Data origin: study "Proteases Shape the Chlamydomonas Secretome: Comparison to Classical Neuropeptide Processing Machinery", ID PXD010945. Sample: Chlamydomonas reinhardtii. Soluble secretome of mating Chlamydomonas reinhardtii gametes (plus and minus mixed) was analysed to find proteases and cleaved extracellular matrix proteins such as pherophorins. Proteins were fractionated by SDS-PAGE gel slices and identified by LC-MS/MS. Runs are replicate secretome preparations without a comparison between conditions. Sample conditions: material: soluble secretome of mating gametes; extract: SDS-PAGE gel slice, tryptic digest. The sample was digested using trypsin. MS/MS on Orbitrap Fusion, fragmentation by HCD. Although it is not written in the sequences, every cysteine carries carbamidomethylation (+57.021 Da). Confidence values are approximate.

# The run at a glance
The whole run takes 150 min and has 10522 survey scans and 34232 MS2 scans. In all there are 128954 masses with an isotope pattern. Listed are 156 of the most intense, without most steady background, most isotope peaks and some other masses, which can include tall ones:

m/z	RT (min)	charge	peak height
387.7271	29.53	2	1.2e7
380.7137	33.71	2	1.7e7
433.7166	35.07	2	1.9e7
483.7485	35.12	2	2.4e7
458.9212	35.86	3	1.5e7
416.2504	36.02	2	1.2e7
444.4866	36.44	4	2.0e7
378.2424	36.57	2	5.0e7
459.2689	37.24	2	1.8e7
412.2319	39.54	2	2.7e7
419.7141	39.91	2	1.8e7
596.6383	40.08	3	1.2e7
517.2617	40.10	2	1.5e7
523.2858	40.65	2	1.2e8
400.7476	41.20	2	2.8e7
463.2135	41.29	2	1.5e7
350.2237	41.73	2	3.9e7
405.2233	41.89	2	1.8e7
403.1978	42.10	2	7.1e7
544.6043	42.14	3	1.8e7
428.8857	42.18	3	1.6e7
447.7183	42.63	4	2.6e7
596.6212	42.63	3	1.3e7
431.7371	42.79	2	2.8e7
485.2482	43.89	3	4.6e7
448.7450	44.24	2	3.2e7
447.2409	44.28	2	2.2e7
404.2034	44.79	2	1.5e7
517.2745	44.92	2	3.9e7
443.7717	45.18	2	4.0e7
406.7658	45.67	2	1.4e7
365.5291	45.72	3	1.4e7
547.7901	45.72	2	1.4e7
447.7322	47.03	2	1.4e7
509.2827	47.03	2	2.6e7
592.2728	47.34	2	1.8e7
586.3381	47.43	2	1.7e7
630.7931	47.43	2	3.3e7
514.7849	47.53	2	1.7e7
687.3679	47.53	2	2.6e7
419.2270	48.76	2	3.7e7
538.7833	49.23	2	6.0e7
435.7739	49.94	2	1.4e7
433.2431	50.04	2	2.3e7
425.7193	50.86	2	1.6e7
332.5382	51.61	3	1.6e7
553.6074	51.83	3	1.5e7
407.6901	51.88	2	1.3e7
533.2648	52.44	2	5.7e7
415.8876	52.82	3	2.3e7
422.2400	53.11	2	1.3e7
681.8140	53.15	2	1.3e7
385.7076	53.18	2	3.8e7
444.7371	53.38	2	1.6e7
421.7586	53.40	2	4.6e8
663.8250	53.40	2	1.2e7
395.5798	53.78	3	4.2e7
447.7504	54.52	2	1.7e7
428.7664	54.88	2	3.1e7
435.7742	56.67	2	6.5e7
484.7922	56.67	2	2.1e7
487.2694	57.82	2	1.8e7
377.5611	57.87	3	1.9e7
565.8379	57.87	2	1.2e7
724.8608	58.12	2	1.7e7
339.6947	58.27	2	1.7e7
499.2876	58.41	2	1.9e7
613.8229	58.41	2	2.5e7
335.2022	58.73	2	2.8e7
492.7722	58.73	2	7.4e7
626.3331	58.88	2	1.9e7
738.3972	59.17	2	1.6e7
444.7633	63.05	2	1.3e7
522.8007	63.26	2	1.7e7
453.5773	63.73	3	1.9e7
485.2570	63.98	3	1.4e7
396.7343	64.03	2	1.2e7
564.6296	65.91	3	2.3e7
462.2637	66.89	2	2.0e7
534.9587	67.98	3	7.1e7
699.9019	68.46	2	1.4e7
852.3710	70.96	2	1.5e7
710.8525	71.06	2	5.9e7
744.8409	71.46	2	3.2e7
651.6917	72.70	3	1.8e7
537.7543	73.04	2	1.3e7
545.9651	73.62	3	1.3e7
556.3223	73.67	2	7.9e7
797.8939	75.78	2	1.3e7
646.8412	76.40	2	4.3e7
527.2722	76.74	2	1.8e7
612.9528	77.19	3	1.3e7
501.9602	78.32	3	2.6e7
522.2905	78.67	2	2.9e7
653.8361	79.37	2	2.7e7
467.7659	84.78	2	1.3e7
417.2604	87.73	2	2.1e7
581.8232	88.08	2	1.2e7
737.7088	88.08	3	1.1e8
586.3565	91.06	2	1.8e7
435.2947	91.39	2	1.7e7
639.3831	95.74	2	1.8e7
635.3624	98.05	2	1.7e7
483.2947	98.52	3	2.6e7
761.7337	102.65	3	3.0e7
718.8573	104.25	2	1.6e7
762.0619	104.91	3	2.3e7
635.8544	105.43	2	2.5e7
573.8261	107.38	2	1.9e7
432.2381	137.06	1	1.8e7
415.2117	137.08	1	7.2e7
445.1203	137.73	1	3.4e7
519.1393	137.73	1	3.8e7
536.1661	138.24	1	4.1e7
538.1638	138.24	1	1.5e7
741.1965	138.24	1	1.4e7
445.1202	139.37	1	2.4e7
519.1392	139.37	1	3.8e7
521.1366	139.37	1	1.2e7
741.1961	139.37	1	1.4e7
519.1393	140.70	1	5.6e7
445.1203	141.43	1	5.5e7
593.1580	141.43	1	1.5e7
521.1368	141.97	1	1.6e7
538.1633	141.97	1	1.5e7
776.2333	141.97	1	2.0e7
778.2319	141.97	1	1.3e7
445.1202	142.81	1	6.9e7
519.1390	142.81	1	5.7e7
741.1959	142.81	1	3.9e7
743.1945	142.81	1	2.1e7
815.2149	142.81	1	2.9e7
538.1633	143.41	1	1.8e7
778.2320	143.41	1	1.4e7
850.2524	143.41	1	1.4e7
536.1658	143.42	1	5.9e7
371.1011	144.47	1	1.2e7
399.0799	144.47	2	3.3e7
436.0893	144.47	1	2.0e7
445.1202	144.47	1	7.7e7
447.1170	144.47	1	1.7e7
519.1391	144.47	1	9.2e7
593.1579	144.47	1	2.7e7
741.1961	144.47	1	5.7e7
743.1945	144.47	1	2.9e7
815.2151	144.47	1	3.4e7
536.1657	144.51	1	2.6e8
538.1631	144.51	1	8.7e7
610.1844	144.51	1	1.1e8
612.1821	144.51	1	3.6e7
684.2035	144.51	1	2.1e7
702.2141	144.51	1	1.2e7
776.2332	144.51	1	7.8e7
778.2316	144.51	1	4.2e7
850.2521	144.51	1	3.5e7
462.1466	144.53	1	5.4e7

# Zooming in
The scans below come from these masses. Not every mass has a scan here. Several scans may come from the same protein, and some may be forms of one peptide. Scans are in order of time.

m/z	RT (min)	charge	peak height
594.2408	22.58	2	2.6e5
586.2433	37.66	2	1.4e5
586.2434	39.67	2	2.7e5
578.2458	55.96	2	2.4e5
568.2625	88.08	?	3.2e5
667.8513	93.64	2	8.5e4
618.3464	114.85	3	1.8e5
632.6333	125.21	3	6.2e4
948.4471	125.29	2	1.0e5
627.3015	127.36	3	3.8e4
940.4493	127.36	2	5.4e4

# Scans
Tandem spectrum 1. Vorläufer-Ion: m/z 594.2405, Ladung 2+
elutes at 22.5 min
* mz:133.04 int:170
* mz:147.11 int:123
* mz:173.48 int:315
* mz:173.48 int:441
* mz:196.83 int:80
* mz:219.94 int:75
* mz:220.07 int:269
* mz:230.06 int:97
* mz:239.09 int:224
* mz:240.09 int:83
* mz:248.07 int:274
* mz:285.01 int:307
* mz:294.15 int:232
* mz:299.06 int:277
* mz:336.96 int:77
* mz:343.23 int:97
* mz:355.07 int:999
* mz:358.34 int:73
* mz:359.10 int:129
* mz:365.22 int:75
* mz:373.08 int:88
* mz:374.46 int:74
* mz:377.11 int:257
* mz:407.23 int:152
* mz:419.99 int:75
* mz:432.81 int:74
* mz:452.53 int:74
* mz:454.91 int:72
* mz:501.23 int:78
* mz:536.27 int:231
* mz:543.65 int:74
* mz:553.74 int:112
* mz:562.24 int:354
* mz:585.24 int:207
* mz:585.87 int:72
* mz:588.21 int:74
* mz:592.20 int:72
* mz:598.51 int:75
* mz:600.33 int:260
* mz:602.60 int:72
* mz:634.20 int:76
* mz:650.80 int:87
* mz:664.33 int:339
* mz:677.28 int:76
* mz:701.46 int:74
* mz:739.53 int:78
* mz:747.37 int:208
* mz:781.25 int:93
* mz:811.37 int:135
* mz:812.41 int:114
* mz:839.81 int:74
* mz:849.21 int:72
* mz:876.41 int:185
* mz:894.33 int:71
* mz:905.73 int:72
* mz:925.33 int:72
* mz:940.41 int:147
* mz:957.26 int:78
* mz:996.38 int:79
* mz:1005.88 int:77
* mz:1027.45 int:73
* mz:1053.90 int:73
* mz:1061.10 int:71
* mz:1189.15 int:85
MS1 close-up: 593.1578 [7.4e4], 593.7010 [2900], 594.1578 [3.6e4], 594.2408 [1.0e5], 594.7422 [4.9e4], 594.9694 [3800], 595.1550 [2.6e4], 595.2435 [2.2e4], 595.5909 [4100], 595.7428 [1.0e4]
Fragment assignments:
562.24: prec-CH4SO^2+
664.33: y6
248.07: b2
220.07: a2
600.33: y6-CH4SO
377.11: b3
294.15: y2
536.27: y4
747.37: y7-CH4SO
585.24: prec-H2O^2+
876.41: y8-CH4SO
133.04: a1
407.23: y3
940.41: y8
811.37: y7
359.10: b3-H2O
147.11: y1
230.06: b2-H2O
343.23: y3-CH4SO
781.25: b7
634.20: b6-H2O
588.21: b6-CH4SO
1027.45: y9
894.33: b8
Matches: {"CSEM[+15.9949]GAELM[+15.9949]K": 0.99}
From: 3-isopropylmalate dehydrogenase (CHLRE_07g325400v5, A8I7N8)

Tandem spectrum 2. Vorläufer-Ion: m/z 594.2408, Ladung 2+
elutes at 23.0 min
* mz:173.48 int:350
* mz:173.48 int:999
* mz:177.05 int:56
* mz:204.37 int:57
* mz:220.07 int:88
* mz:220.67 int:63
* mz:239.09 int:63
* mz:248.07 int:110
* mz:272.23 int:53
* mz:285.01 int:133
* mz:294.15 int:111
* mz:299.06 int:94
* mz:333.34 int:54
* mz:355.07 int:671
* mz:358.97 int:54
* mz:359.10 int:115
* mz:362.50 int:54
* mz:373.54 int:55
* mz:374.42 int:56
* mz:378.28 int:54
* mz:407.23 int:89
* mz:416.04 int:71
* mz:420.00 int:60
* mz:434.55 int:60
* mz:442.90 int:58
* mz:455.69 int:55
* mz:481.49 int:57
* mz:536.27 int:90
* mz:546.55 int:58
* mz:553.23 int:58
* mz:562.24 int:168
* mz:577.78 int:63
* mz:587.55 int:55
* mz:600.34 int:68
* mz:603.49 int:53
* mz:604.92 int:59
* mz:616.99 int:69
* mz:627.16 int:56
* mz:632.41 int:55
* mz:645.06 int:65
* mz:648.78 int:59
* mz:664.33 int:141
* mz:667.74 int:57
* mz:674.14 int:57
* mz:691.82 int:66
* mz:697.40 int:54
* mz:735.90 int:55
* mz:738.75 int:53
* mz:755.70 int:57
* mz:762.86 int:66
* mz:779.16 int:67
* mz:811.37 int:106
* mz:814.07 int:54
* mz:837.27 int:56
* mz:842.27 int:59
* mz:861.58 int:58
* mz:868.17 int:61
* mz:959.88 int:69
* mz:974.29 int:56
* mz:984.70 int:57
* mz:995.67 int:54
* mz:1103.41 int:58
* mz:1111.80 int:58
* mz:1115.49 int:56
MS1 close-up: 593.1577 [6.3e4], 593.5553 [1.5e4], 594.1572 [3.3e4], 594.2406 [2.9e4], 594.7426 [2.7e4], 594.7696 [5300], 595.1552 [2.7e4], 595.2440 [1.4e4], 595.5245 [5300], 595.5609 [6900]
The same precursor as scan 1. Shared peaks include that scan's b2, y2, y3, y4, y6 and y7.
Fragment assignments:
562.24: prec-CH4SO^2+
664.33: y6
359.10: b3-H2O
294.15: y2
248.07: b2
811.37: y7
536.27: y4
407.23: y3
220.07: a2
600.34: y6-CH4SO
Matches: {"CSEM[+15.9949]GAELM[+15.9949]K": 0.90}
From: 3-isopropylmalate dehydrogenase (CHLRE_07g325400v5, A8I7N8)

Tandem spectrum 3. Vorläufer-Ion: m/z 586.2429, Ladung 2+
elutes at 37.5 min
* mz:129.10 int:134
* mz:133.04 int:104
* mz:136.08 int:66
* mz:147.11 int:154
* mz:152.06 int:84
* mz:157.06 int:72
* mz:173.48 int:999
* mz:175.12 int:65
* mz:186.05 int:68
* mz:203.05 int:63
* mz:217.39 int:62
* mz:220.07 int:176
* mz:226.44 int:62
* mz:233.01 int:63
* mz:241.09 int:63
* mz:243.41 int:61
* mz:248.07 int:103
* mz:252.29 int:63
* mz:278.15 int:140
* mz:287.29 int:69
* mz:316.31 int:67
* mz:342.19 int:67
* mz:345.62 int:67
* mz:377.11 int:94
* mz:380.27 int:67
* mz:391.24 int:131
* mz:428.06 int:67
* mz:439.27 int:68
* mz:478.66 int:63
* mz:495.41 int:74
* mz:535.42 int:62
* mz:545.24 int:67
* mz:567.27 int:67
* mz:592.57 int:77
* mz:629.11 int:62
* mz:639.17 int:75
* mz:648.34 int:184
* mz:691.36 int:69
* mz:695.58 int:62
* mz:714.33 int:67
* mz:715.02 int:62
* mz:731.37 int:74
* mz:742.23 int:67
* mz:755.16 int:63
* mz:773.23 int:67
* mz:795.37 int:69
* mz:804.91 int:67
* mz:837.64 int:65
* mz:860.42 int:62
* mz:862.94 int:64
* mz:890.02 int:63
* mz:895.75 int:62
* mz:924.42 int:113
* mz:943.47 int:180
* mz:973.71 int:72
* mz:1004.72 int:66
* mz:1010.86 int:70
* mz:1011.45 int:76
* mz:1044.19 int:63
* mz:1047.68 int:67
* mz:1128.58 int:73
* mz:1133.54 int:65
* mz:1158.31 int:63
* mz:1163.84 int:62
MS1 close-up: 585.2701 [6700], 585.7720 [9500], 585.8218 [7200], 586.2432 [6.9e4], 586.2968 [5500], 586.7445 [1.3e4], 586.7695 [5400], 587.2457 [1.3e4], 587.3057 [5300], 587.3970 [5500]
Compared with scan 1, the neutral mass is about 16.00 Da lighter. The peaks in common include that scan's b2, b3 and y1. Moved by the same mass: scan 1's y2 to 278.15, y3 to 391.24, y6 to 648.34, y7 to 795.37, y8 to 924.42.
Fragment assignments:
648.34: y6
220.07: a2
147.11: y1
278.15: y2
129.10: y1-H2O
391.24: y3
924.42: y8
133.04: a1
248.07: b2
377.11: b3
1011.45: y9
731.37: y7-CH4SO
795.37: y7
860.42: y8-CH4SO
Matches: {"CSEM[+15.9949]GAELMK": 0.99}
From: 3-isopropylmalate dehydrogenase (CHLRE_07g325400v5, A8I7N8)

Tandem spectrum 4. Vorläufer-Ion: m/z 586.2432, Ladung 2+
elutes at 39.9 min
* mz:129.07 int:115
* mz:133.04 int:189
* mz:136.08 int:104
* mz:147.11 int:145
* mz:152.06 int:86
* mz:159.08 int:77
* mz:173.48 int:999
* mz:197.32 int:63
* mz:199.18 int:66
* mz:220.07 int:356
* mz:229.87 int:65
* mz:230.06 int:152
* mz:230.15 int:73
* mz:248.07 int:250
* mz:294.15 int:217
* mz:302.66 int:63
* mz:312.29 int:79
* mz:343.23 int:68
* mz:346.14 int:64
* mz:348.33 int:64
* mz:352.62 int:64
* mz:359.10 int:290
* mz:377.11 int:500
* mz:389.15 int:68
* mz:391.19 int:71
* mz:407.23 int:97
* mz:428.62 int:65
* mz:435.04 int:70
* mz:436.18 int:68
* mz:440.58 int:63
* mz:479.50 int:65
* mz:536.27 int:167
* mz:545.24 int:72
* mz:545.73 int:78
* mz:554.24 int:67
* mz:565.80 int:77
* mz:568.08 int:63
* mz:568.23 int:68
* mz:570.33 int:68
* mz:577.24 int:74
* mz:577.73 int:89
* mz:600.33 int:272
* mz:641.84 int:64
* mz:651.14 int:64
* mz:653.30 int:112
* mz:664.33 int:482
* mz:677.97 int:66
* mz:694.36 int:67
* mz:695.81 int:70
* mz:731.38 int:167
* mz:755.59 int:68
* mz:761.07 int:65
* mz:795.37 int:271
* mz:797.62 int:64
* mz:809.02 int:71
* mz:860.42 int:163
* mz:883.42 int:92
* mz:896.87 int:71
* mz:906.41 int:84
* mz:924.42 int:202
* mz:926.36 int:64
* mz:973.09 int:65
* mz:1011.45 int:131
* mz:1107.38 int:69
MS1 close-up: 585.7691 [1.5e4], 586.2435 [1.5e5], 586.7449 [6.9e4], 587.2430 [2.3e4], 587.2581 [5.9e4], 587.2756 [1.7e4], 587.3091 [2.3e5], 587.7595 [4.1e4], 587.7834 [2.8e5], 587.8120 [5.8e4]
The same precursor as scan 3, but 2 min later. A modification may sit on another residue here, which would move the fragments between the two sites. The peaks in common include scan 3's b2, b3, y1, y7, y8 and y9.
Fragment assignments:
377.11: b3
664.33: y6
220.07: a2
359.10: b3-H2O
600.33: y6-CH4SO
795.37: y7
248.07: b2
294.15: y2
924.42: y8
133.04: a1
536.27: y4
731.38: y7-CH4SO
860.42: y8-CH4SO
230.06: b2-H2O
147.11: y1
1011.45: y9
129.07: internal GA
407.23: y3
577.73: prec-NH3^2+
906.41: y8-H2O
577.24: prec-H2O^2+
230.15: y2-CH4SO
389.15: internal EMGA
343.23: y3-CH4SO
554.24: prec-CH4SO^2+
Matches: {"CSEMGAELM[+15.9949]K": 0.99}
From: 3-isopropylmalate dehydrogenase (CHLRE_07g325400v5, A8I7N8)

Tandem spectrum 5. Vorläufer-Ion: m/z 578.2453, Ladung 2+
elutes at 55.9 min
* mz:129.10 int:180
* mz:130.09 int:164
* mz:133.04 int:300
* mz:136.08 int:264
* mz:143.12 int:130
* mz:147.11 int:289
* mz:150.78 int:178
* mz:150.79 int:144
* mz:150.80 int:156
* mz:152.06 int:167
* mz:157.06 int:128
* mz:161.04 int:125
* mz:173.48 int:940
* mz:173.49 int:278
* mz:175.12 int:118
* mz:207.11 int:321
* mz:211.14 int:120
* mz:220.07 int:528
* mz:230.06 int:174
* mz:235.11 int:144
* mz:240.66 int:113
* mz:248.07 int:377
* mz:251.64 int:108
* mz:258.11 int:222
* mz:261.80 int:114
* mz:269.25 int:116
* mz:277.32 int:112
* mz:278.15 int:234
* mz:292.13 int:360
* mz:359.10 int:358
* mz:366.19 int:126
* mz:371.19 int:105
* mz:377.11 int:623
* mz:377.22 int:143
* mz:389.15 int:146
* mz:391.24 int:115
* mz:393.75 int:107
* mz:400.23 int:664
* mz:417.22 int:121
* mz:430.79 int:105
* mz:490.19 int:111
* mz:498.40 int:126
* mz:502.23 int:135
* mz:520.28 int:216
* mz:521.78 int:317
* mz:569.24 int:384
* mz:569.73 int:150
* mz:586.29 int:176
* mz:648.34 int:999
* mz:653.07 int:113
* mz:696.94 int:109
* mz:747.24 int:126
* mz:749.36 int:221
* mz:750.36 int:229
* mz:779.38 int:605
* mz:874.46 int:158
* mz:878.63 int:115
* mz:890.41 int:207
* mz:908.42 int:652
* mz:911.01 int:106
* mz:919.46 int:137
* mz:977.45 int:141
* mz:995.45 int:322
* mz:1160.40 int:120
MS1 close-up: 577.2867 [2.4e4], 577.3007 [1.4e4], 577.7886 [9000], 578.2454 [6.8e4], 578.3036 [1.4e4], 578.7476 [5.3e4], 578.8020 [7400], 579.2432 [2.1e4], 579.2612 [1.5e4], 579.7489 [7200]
Relative to scan 3, the neutral mass is about 16.00 Da lighter. The peaks in common include that scan's b2, b3, y1, y2, y3 and y6. Moved by the same mass: scan 3's y7 to 779.38, y8 to 908.42, y9 to 995.45.
Fragment assignments:
648.34: y6
908.42: y8
377.11: b3
779.38: y7
220.07: a2
569.24: prec-H2O^2+
248.07: b2
359.10: b3-H2O
995.45: y9
133.04: a1
147.11: y1
278.15: y2
258.11: internal GAE
520.28: y4
890.41: y8-H2O
129.10: y1-H2O
230.06: b2-H2O
130.09: y1-NH3
569.73: prec-NH3^2+
389.15: internal EMGA
977.45: y9-H2O
747.24: b7-H2O
391.24: y3
371.19: internal GAEL
Matches: {"CSEMGAELMK": 0.99}
From: 3-isopropylmalate dehydrogenase (CHLRE_07g325400v5, A8I7N8)
Likely co-fragmented peptide: AYGIYADPAGR/2 at m/z 577.29, with y1 175.12, b2 235.11, b3 292.13, y4 400.23, y6 586.29, y7 749.36, y9 919.46

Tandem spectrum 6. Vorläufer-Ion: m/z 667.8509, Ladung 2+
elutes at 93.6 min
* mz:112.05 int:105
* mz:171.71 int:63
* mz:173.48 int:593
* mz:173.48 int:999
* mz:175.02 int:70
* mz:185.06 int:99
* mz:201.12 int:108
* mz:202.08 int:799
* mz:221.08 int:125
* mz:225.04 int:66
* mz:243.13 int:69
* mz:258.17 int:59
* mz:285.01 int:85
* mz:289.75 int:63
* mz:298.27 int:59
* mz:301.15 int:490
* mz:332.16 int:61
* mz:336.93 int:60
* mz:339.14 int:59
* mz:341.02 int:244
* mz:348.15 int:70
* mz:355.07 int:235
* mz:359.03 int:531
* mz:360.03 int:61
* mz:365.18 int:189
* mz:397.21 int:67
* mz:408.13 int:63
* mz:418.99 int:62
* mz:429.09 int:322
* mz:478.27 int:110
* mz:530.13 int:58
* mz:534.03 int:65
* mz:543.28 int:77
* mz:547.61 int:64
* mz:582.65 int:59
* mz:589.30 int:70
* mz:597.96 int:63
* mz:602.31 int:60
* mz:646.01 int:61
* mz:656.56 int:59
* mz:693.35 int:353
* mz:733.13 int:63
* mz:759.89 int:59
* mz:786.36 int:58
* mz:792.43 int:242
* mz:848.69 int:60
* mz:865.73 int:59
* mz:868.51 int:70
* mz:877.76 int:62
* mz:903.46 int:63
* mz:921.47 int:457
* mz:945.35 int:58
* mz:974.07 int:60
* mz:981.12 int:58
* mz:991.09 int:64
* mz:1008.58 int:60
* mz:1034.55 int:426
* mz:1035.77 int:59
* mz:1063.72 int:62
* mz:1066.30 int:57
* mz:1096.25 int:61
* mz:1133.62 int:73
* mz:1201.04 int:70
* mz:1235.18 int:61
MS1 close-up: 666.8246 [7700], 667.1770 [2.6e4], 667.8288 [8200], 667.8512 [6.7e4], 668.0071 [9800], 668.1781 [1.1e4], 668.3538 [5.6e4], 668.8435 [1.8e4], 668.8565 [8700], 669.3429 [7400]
Fragment assignments:
202.08: b2
301.15: b3
921.47: y7
1034.55: y8
693.35: y5
792.43: y6
365.18: y2
478.27: y3
185.06: b2-NH3
543.28: b5
1133.62: y9
348.15: y2-NH3
589.30: y4-NH3
397.21: b4-NH3
903.46: y7-H2O
Matches: {"SNVLEVSQLW[+31.9898]K": 0.90}
From: 3-isopropylmalate dehydrogenase (CHLRE_07g325400v5, A8I7N8)

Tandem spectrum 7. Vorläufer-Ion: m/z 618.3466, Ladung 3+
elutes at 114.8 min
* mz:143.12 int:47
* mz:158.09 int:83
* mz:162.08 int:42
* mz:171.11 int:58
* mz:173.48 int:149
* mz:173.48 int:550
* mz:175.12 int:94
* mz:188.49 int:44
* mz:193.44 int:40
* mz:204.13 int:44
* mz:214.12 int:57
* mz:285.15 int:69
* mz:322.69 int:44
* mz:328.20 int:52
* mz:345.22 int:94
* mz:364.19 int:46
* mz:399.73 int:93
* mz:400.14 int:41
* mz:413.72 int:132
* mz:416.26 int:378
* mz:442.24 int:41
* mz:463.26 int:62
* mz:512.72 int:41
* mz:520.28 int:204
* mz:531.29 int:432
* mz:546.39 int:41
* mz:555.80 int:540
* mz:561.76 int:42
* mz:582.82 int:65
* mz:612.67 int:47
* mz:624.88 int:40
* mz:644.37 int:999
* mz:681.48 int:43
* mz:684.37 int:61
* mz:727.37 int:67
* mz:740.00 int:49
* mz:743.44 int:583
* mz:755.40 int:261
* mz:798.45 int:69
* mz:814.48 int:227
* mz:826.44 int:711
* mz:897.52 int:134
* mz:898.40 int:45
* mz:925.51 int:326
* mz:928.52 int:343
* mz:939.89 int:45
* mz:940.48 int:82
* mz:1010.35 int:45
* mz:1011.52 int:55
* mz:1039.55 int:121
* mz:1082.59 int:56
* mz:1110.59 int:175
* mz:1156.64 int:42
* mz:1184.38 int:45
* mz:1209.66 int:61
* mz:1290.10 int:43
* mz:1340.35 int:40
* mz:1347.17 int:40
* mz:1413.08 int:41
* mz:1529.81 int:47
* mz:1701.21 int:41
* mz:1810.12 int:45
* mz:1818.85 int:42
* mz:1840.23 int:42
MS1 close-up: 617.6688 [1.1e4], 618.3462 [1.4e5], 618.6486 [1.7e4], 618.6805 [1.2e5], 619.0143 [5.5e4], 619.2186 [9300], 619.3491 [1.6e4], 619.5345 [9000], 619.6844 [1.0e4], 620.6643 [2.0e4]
Fragment assignments:
644.37: y6
826.44: b8
743.44: y7
555.80: b11^2+
531.29: y5
416.26: y4
928.52: y9
925.51: b9
755.40: b7
814.48: y8
520.28: b10^2+
1110.59: b11
897.52: a9
413.72: b8^2+
1039.55: b10
175.12: y1
345.22: y3
158.09: y1-NH3
285.15: internal AVN
798.45: a8
463.26: b9^2+
1209.66: b12
684.37: b6
171.11: b2
214.12: internal VN
1082.59: a11
328.20: y3-NH3
612.67: prec-NH3^3+
143.12: a2
322.69: y6^2+
442.24: b4
Matches: {"VADRLEAAVNAVLDAGLR": 0.99}
From: 3-isopropylmalate dehydrogenase (CHLRE_07g325400v5, A8I7N8)

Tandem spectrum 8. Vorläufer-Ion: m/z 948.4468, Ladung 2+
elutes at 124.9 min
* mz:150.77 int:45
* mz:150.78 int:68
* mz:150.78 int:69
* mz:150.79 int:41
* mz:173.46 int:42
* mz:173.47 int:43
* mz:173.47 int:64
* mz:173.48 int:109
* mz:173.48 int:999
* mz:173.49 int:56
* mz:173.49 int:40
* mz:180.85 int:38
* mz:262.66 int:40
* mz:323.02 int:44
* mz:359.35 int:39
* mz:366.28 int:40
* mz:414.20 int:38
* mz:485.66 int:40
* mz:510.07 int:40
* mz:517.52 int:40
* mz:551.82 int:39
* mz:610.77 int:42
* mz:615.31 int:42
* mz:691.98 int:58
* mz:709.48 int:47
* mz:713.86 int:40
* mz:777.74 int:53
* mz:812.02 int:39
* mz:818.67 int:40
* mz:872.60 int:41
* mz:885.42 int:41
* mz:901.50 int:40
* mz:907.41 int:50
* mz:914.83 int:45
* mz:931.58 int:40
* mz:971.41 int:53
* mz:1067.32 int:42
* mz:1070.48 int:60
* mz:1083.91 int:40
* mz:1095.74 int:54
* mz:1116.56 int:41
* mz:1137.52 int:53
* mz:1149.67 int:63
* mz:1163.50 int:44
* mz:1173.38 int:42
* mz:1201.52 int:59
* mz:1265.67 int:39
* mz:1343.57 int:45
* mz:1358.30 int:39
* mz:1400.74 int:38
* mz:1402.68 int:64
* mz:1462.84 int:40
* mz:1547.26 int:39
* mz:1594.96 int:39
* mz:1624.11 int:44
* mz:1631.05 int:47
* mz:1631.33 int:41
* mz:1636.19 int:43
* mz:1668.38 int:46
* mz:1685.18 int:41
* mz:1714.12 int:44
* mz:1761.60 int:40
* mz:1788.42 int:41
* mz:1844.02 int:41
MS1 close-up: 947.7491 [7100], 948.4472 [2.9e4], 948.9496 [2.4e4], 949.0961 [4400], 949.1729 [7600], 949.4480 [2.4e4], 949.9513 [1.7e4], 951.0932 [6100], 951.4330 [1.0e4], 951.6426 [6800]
Fragment assignments:
1070.48: y9
1201.52: y10
1137.52: y10-CH4SO
971.41: y8
907.41: y8-CH4SO
414.20: b4
Matches: {"DLANPLAMVLSAAM[+15.9949]M[+15.9949]CR": 0.90}
From: 3-isopropylmalate dehydrogenase (CHLRE_07g325400v5, A8I7N8)

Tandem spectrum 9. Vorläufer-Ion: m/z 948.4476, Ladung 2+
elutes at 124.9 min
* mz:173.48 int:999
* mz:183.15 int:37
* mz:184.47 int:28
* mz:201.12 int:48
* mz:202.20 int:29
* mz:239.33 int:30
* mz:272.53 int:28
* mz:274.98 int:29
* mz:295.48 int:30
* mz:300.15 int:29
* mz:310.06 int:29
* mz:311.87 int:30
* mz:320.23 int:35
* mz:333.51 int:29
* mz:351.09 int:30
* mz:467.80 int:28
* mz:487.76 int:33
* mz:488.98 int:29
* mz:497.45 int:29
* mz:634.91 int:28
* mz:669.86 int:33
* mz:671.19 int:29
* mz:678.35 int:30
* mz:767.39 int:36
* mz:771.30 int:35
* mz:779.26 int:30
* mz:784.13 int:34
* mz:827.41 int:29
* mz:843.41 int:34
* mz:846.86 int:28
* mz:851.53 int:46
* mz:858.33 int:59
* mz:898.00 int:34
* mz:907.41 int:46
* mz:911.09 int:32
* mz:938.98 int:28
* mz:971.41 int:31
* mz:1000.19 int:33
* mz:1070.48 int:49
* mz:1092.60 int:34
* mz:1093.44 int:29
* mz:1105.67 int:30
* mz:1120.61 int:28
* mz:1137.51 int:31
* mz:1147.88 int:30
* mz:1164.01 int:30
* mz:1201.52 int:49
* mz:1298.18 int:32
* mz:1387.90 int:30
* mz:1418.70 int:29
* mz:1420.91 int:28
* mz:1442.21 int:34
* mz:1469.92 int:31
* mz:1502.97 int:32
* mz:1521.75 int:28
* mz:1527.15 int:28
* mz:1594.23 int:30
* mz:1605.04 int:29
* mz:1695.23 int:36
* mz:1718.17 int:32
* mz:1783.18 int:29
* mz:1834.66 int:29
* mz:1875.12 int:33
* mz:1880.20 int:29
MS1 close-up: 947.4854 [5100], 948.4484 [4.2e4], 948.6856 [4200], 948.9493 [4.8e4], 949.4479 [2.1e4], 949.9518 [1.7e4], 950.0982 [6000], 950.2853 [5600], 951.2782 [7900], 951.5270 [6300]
Same precursor as scan 8 and at about the same time. Shared peaks include that scan's y8, y9 and y10.
Fragment assignments:
858.33: y7
1201.52: y10
1070.48: y9
201.12: a2
907.41: y8-CH4SO
771.30: y6
971.41: y8
1137.51: y10-CH4SO
678.35: b7-NH3
1418.70: y13-CH4SO
300.15: b3
Matches: {"DLANPLAMVLSAAM[+15.9949]M[+15.9949]CR": 0.90}
From: 3-isopropylmalate dehydrogenase (CHLRE_07g325400v5, A8I7N8)

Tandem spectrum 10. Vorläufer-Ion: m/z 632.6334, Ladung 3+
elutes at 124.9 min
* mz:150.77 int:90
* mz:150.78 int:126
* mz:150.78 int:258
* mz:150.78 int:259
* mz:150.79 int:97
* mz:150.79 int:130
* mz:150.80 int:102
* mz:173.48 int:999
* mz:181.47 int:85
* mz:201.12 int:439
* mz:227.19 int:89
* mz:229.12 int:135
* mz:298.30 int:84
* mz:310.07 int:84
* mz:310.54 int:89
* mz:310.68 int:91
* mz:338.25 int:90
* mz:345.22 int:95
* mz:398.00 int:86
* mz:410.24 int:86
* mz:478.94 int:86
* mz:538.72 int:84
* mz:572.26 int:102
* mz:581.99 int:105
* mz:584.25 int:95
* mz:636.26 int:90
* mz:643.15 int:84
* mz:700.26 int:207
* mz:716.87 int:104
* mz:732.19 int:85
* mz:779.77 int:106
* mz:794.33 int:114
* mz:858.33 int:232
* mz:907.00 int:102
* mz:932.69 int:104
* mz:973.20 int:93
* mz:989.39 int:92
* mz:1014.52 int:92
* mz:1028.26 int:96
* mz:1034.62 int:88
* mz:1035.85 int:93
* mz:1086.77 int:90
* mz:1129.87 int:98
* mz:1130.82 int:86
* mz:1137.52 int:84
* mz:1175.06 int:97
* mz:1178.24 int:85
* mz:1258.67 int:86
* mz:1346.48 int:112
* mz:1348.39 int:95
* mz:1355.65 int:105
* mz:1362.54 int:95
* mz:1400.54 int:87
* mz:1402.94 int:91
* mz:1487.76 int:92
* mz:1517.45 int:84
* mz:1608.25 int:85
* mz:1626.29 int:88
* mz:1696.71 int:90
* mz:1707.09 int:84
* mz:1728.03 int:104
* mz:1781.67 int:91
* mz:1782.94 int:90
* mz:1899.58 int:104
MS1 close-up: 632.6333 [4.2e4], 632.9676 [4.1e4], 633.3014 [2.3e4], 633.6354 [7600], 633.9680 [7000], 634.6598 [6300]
Fragment assignments:
201.12: a2
858.33: y7
700.26: y5
229.12: b2
794.33: y7-CH4SO
636.26: y5-CH4SO
1137.52: y10-CH4SO
Matches: {"DLANPLAMVLSAAM[+15.9949]M[+15.9949]CR": 0.60}
From: 3-isopropylmalate dehydrogenase (CHLRE_07g325400v5, A8I7N8), if the peptide is right

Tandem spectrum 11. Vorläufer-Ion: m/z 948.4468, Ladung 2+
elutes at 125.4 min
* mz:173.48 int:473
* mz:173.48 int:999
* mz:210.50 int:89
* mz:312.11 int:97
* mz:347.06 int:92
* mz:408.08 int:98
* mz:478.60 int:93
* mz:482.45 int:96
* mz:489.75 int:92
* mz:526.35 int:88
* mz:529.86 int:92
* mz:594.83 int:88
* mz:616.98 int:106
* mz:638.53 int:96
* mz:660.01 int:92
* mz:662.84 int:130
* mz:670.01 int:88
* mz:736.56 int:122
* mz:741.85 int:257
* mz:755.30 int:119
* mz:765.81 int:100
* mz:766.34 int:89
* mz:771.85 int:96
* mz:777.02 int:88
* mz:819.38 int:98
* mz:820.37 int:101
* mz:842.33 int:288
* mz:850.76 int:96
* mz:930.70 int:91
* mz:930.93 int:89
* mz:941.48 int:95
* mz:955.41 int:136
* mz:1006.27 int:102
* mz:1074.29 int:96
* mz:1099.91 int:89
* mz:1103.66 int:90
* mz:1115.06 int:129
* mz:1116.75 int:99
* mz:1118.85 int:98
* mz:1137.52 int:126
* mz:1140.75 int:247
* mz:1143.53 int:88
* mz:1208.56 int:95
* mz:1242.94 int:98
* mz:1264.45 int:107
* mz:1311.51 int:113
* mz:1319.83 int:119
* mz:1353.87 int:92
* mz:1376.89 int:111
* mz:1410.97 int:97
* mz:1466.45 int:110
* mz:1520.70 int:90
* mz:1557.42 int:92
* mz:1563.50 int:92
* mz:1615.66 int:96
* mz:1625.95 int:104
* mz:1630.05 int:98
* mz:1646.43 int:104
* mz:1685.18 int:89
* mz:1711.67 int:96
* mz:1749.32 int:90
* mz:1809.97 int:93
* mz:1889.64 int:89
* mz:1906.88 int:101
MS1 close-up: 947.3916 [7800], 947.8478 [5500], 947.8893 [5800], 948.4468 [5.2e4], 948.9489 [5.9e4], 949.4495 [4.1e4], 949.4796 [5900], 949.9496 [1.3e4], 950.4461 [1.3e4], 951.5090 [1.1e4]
Fragment assignments:
842.33: y7
741.85: y13^2+
955.41: y8
1137.52: y10-CH4SO
755.30: y6
1208.56: y11-CH4SO
941.48: b9
Matches: {"DLANPLAM[+15.9949]VLSAAMM[+15.9949]CR": 0.45, "DLANPLAM[+15.9949]VLSAAM[+15.9949]MCR": 0.45}
Too few site-determining ions to place the modification firmly.
From: 3-isopropylmalate dehydrogenase (CHLRE_07g325400v5, A8I7N8)

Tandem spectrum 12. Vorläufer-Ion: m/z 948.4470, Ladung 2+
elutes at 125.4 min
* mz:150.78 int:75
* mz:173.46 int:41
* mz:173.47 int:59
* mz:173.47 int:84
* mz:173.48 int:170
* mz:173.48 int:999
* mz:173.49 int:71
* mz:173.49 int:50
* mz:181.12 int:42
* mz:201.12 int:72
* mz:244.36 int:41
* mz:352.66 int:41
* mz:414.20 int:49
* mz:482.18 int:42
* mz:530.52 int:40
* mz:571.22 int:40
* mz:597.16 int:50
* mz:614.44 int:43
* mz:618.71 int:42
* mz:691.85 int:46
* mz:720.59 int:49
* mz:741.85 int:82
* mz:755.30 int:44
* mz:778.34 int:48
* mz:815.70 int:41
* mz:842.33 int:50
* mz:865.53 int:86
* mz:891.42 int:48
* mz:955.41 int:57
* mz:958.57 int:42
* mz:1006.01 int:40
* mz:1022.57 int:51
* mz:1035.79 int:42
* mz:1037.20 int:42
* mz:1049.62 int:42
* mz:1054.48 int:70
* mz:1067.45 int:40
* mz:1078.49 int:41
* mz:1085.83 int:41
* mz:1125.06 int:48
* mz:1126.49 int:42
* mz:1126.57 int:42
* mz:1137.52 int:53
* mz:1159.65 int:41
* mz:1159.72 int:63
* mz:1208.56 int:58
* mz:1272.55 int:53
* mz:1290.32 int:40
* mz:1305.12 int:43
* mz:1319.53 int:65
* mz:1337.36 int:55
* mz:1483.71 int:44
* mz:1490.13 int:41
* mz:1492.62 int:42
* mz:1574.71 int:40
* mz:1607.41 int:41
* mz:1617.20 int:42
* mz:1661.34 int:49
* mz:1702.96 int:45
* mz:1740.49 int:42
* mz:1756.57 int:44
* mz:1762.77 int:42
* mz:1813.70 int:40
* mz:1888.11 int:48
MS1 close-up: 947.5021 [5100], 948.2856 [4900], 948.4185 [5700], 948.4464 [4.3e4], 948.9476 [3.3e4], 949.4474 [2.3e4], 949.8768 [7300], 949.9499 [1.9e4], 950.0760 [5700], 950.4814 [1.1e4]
Fragment assignments:
741.85: y13^2+
201.12: a2
1054.48: y9
1208.56: y11-CH4SO
955.41: y8
1137.52: y10-CH4SO
1272.55: y11
842.33: y7
414.20: b4
891.42: y8-CH4SO
778.34: y7-CH4SO
755.30: y6
482.18: y3
Matches: {"DLANPLAM[+15.9949]VLSAAMM[+15.9949]CR": 0.85}
From: 3-isopropylmalate dehydrogenase (CHLRE_07g325400v5, A8I7N8)

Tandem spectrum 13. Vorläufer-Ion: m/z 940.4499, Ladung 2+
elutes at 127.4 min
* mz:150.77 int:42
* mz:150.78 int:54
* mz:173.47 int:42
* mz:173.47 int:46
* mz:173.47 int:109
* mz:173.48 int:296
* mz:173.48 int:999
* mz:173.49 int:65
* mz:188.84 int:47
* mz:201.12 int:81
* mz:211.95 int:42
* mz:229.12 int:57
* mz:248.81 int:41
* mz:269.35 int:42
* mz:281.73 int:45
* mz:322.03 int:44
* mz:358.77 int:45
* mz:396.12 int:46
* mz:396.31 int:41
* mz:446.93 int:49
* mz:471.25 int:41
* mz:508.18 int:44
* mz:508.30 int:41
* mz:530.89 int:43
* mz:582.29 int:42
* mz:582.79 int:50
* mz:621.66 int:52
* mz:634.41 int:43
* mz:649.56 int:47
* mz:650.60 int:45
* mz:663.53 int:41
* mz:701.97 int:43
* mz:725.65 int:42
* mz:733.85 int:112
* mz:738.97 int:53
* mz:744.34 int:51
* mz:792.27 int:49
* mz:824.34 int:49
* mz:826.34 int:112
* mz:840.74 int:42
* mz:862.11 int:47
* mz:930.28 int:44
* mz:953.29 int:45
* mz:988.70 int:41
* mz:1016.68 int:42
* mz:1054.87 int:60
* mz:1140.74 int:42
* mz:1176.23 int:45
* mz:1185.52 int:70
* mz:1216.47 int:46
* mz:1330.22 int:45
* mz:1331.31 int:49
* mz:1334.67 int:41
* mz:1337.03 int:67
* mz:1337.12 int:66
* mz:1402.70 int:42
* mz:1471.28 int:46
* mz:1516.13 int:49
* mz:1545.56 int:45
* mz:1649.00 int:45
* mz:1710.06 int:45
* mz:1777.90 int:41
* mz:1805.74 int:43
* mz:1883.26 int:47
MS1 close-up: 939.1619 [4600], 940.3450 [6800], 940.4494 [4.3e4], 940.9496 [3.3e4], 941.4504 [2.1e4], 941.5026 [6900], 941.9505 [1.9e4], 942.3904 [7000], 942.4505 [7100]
Fragment assignments:
826.34: y7
733.85: y13^2+
201.12: a2
1185.52: y10
229.12: b2
1402.70: y13-CH4SO
Matches: {"DLANPLAM[+15.9949]VLSAAMMCR": 0.85}
From: 3-isopropylmalate dehydrogenase (CHLRE_07g325400v5, A8I7N8)

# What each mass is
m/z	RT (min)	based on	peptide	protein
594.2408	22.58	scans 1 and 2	CSEM[+15.9949]GAELM[+15.9949]K	3-isopropylmalate dehydrogenase (A8I7N8)
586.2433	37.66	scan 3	CSEM[+15.9949]GAELMK	3-isopropylmalate dehydrogenase (A8I7N8)
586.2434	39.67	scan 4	CSEMGAELM[+15.9949]K	3-isopropylmalate dehydrogenase (A8I7N8)
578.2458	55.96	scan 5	CSEMGAELMK	3-isopropylmalate dehydrogenase (A8I7N8)
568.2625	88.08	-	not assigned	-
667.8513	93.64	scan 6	SNVLEVSQLW[+31.9898]K	3-isopropylmalate dehydrogenase (A8I7N8)
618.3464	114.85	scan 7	VADRLEAAVNAVLDAGLR	3-isopropylmalate dehydrogenase (A8I7N8)
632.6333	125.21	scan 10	DLANPLAMVLSAAM[+15.9949]M[+15.9949]CR (uncertain)	3-isopropylmalate dehydrogenase (A8I7N8), if the peptide is right
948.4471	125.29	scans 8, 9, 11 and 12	DLANPLAMVLSAAM[+15.9949]M[+15.9949]CR	3-isopropylmalate dehydrogenase (A8I7N8)
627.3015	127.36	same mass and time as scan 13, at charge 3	DLANPLAM[+15.9949]VLSAAMMCR	3-isopropylmalate dehydrogenase (A8I7N8)
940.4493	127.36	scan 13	DLANPLAM[+15.9949]VLSAAMMCR	3-isopropylmalate dehydrogenase (A8I7N8)

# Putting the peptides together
- Scans 1, 2, 3, 4, 5, 6, 7, 8, 9, 11, 12 and 13: 4 peptides of 3-isopropylmalate dehydrogenase (CHLRE_07g325400v5, A8I7N8). These scans cover residues 233-243, 331-347, 355-372 and 389-398 of its 400 residues. Scan 10 may belong here too.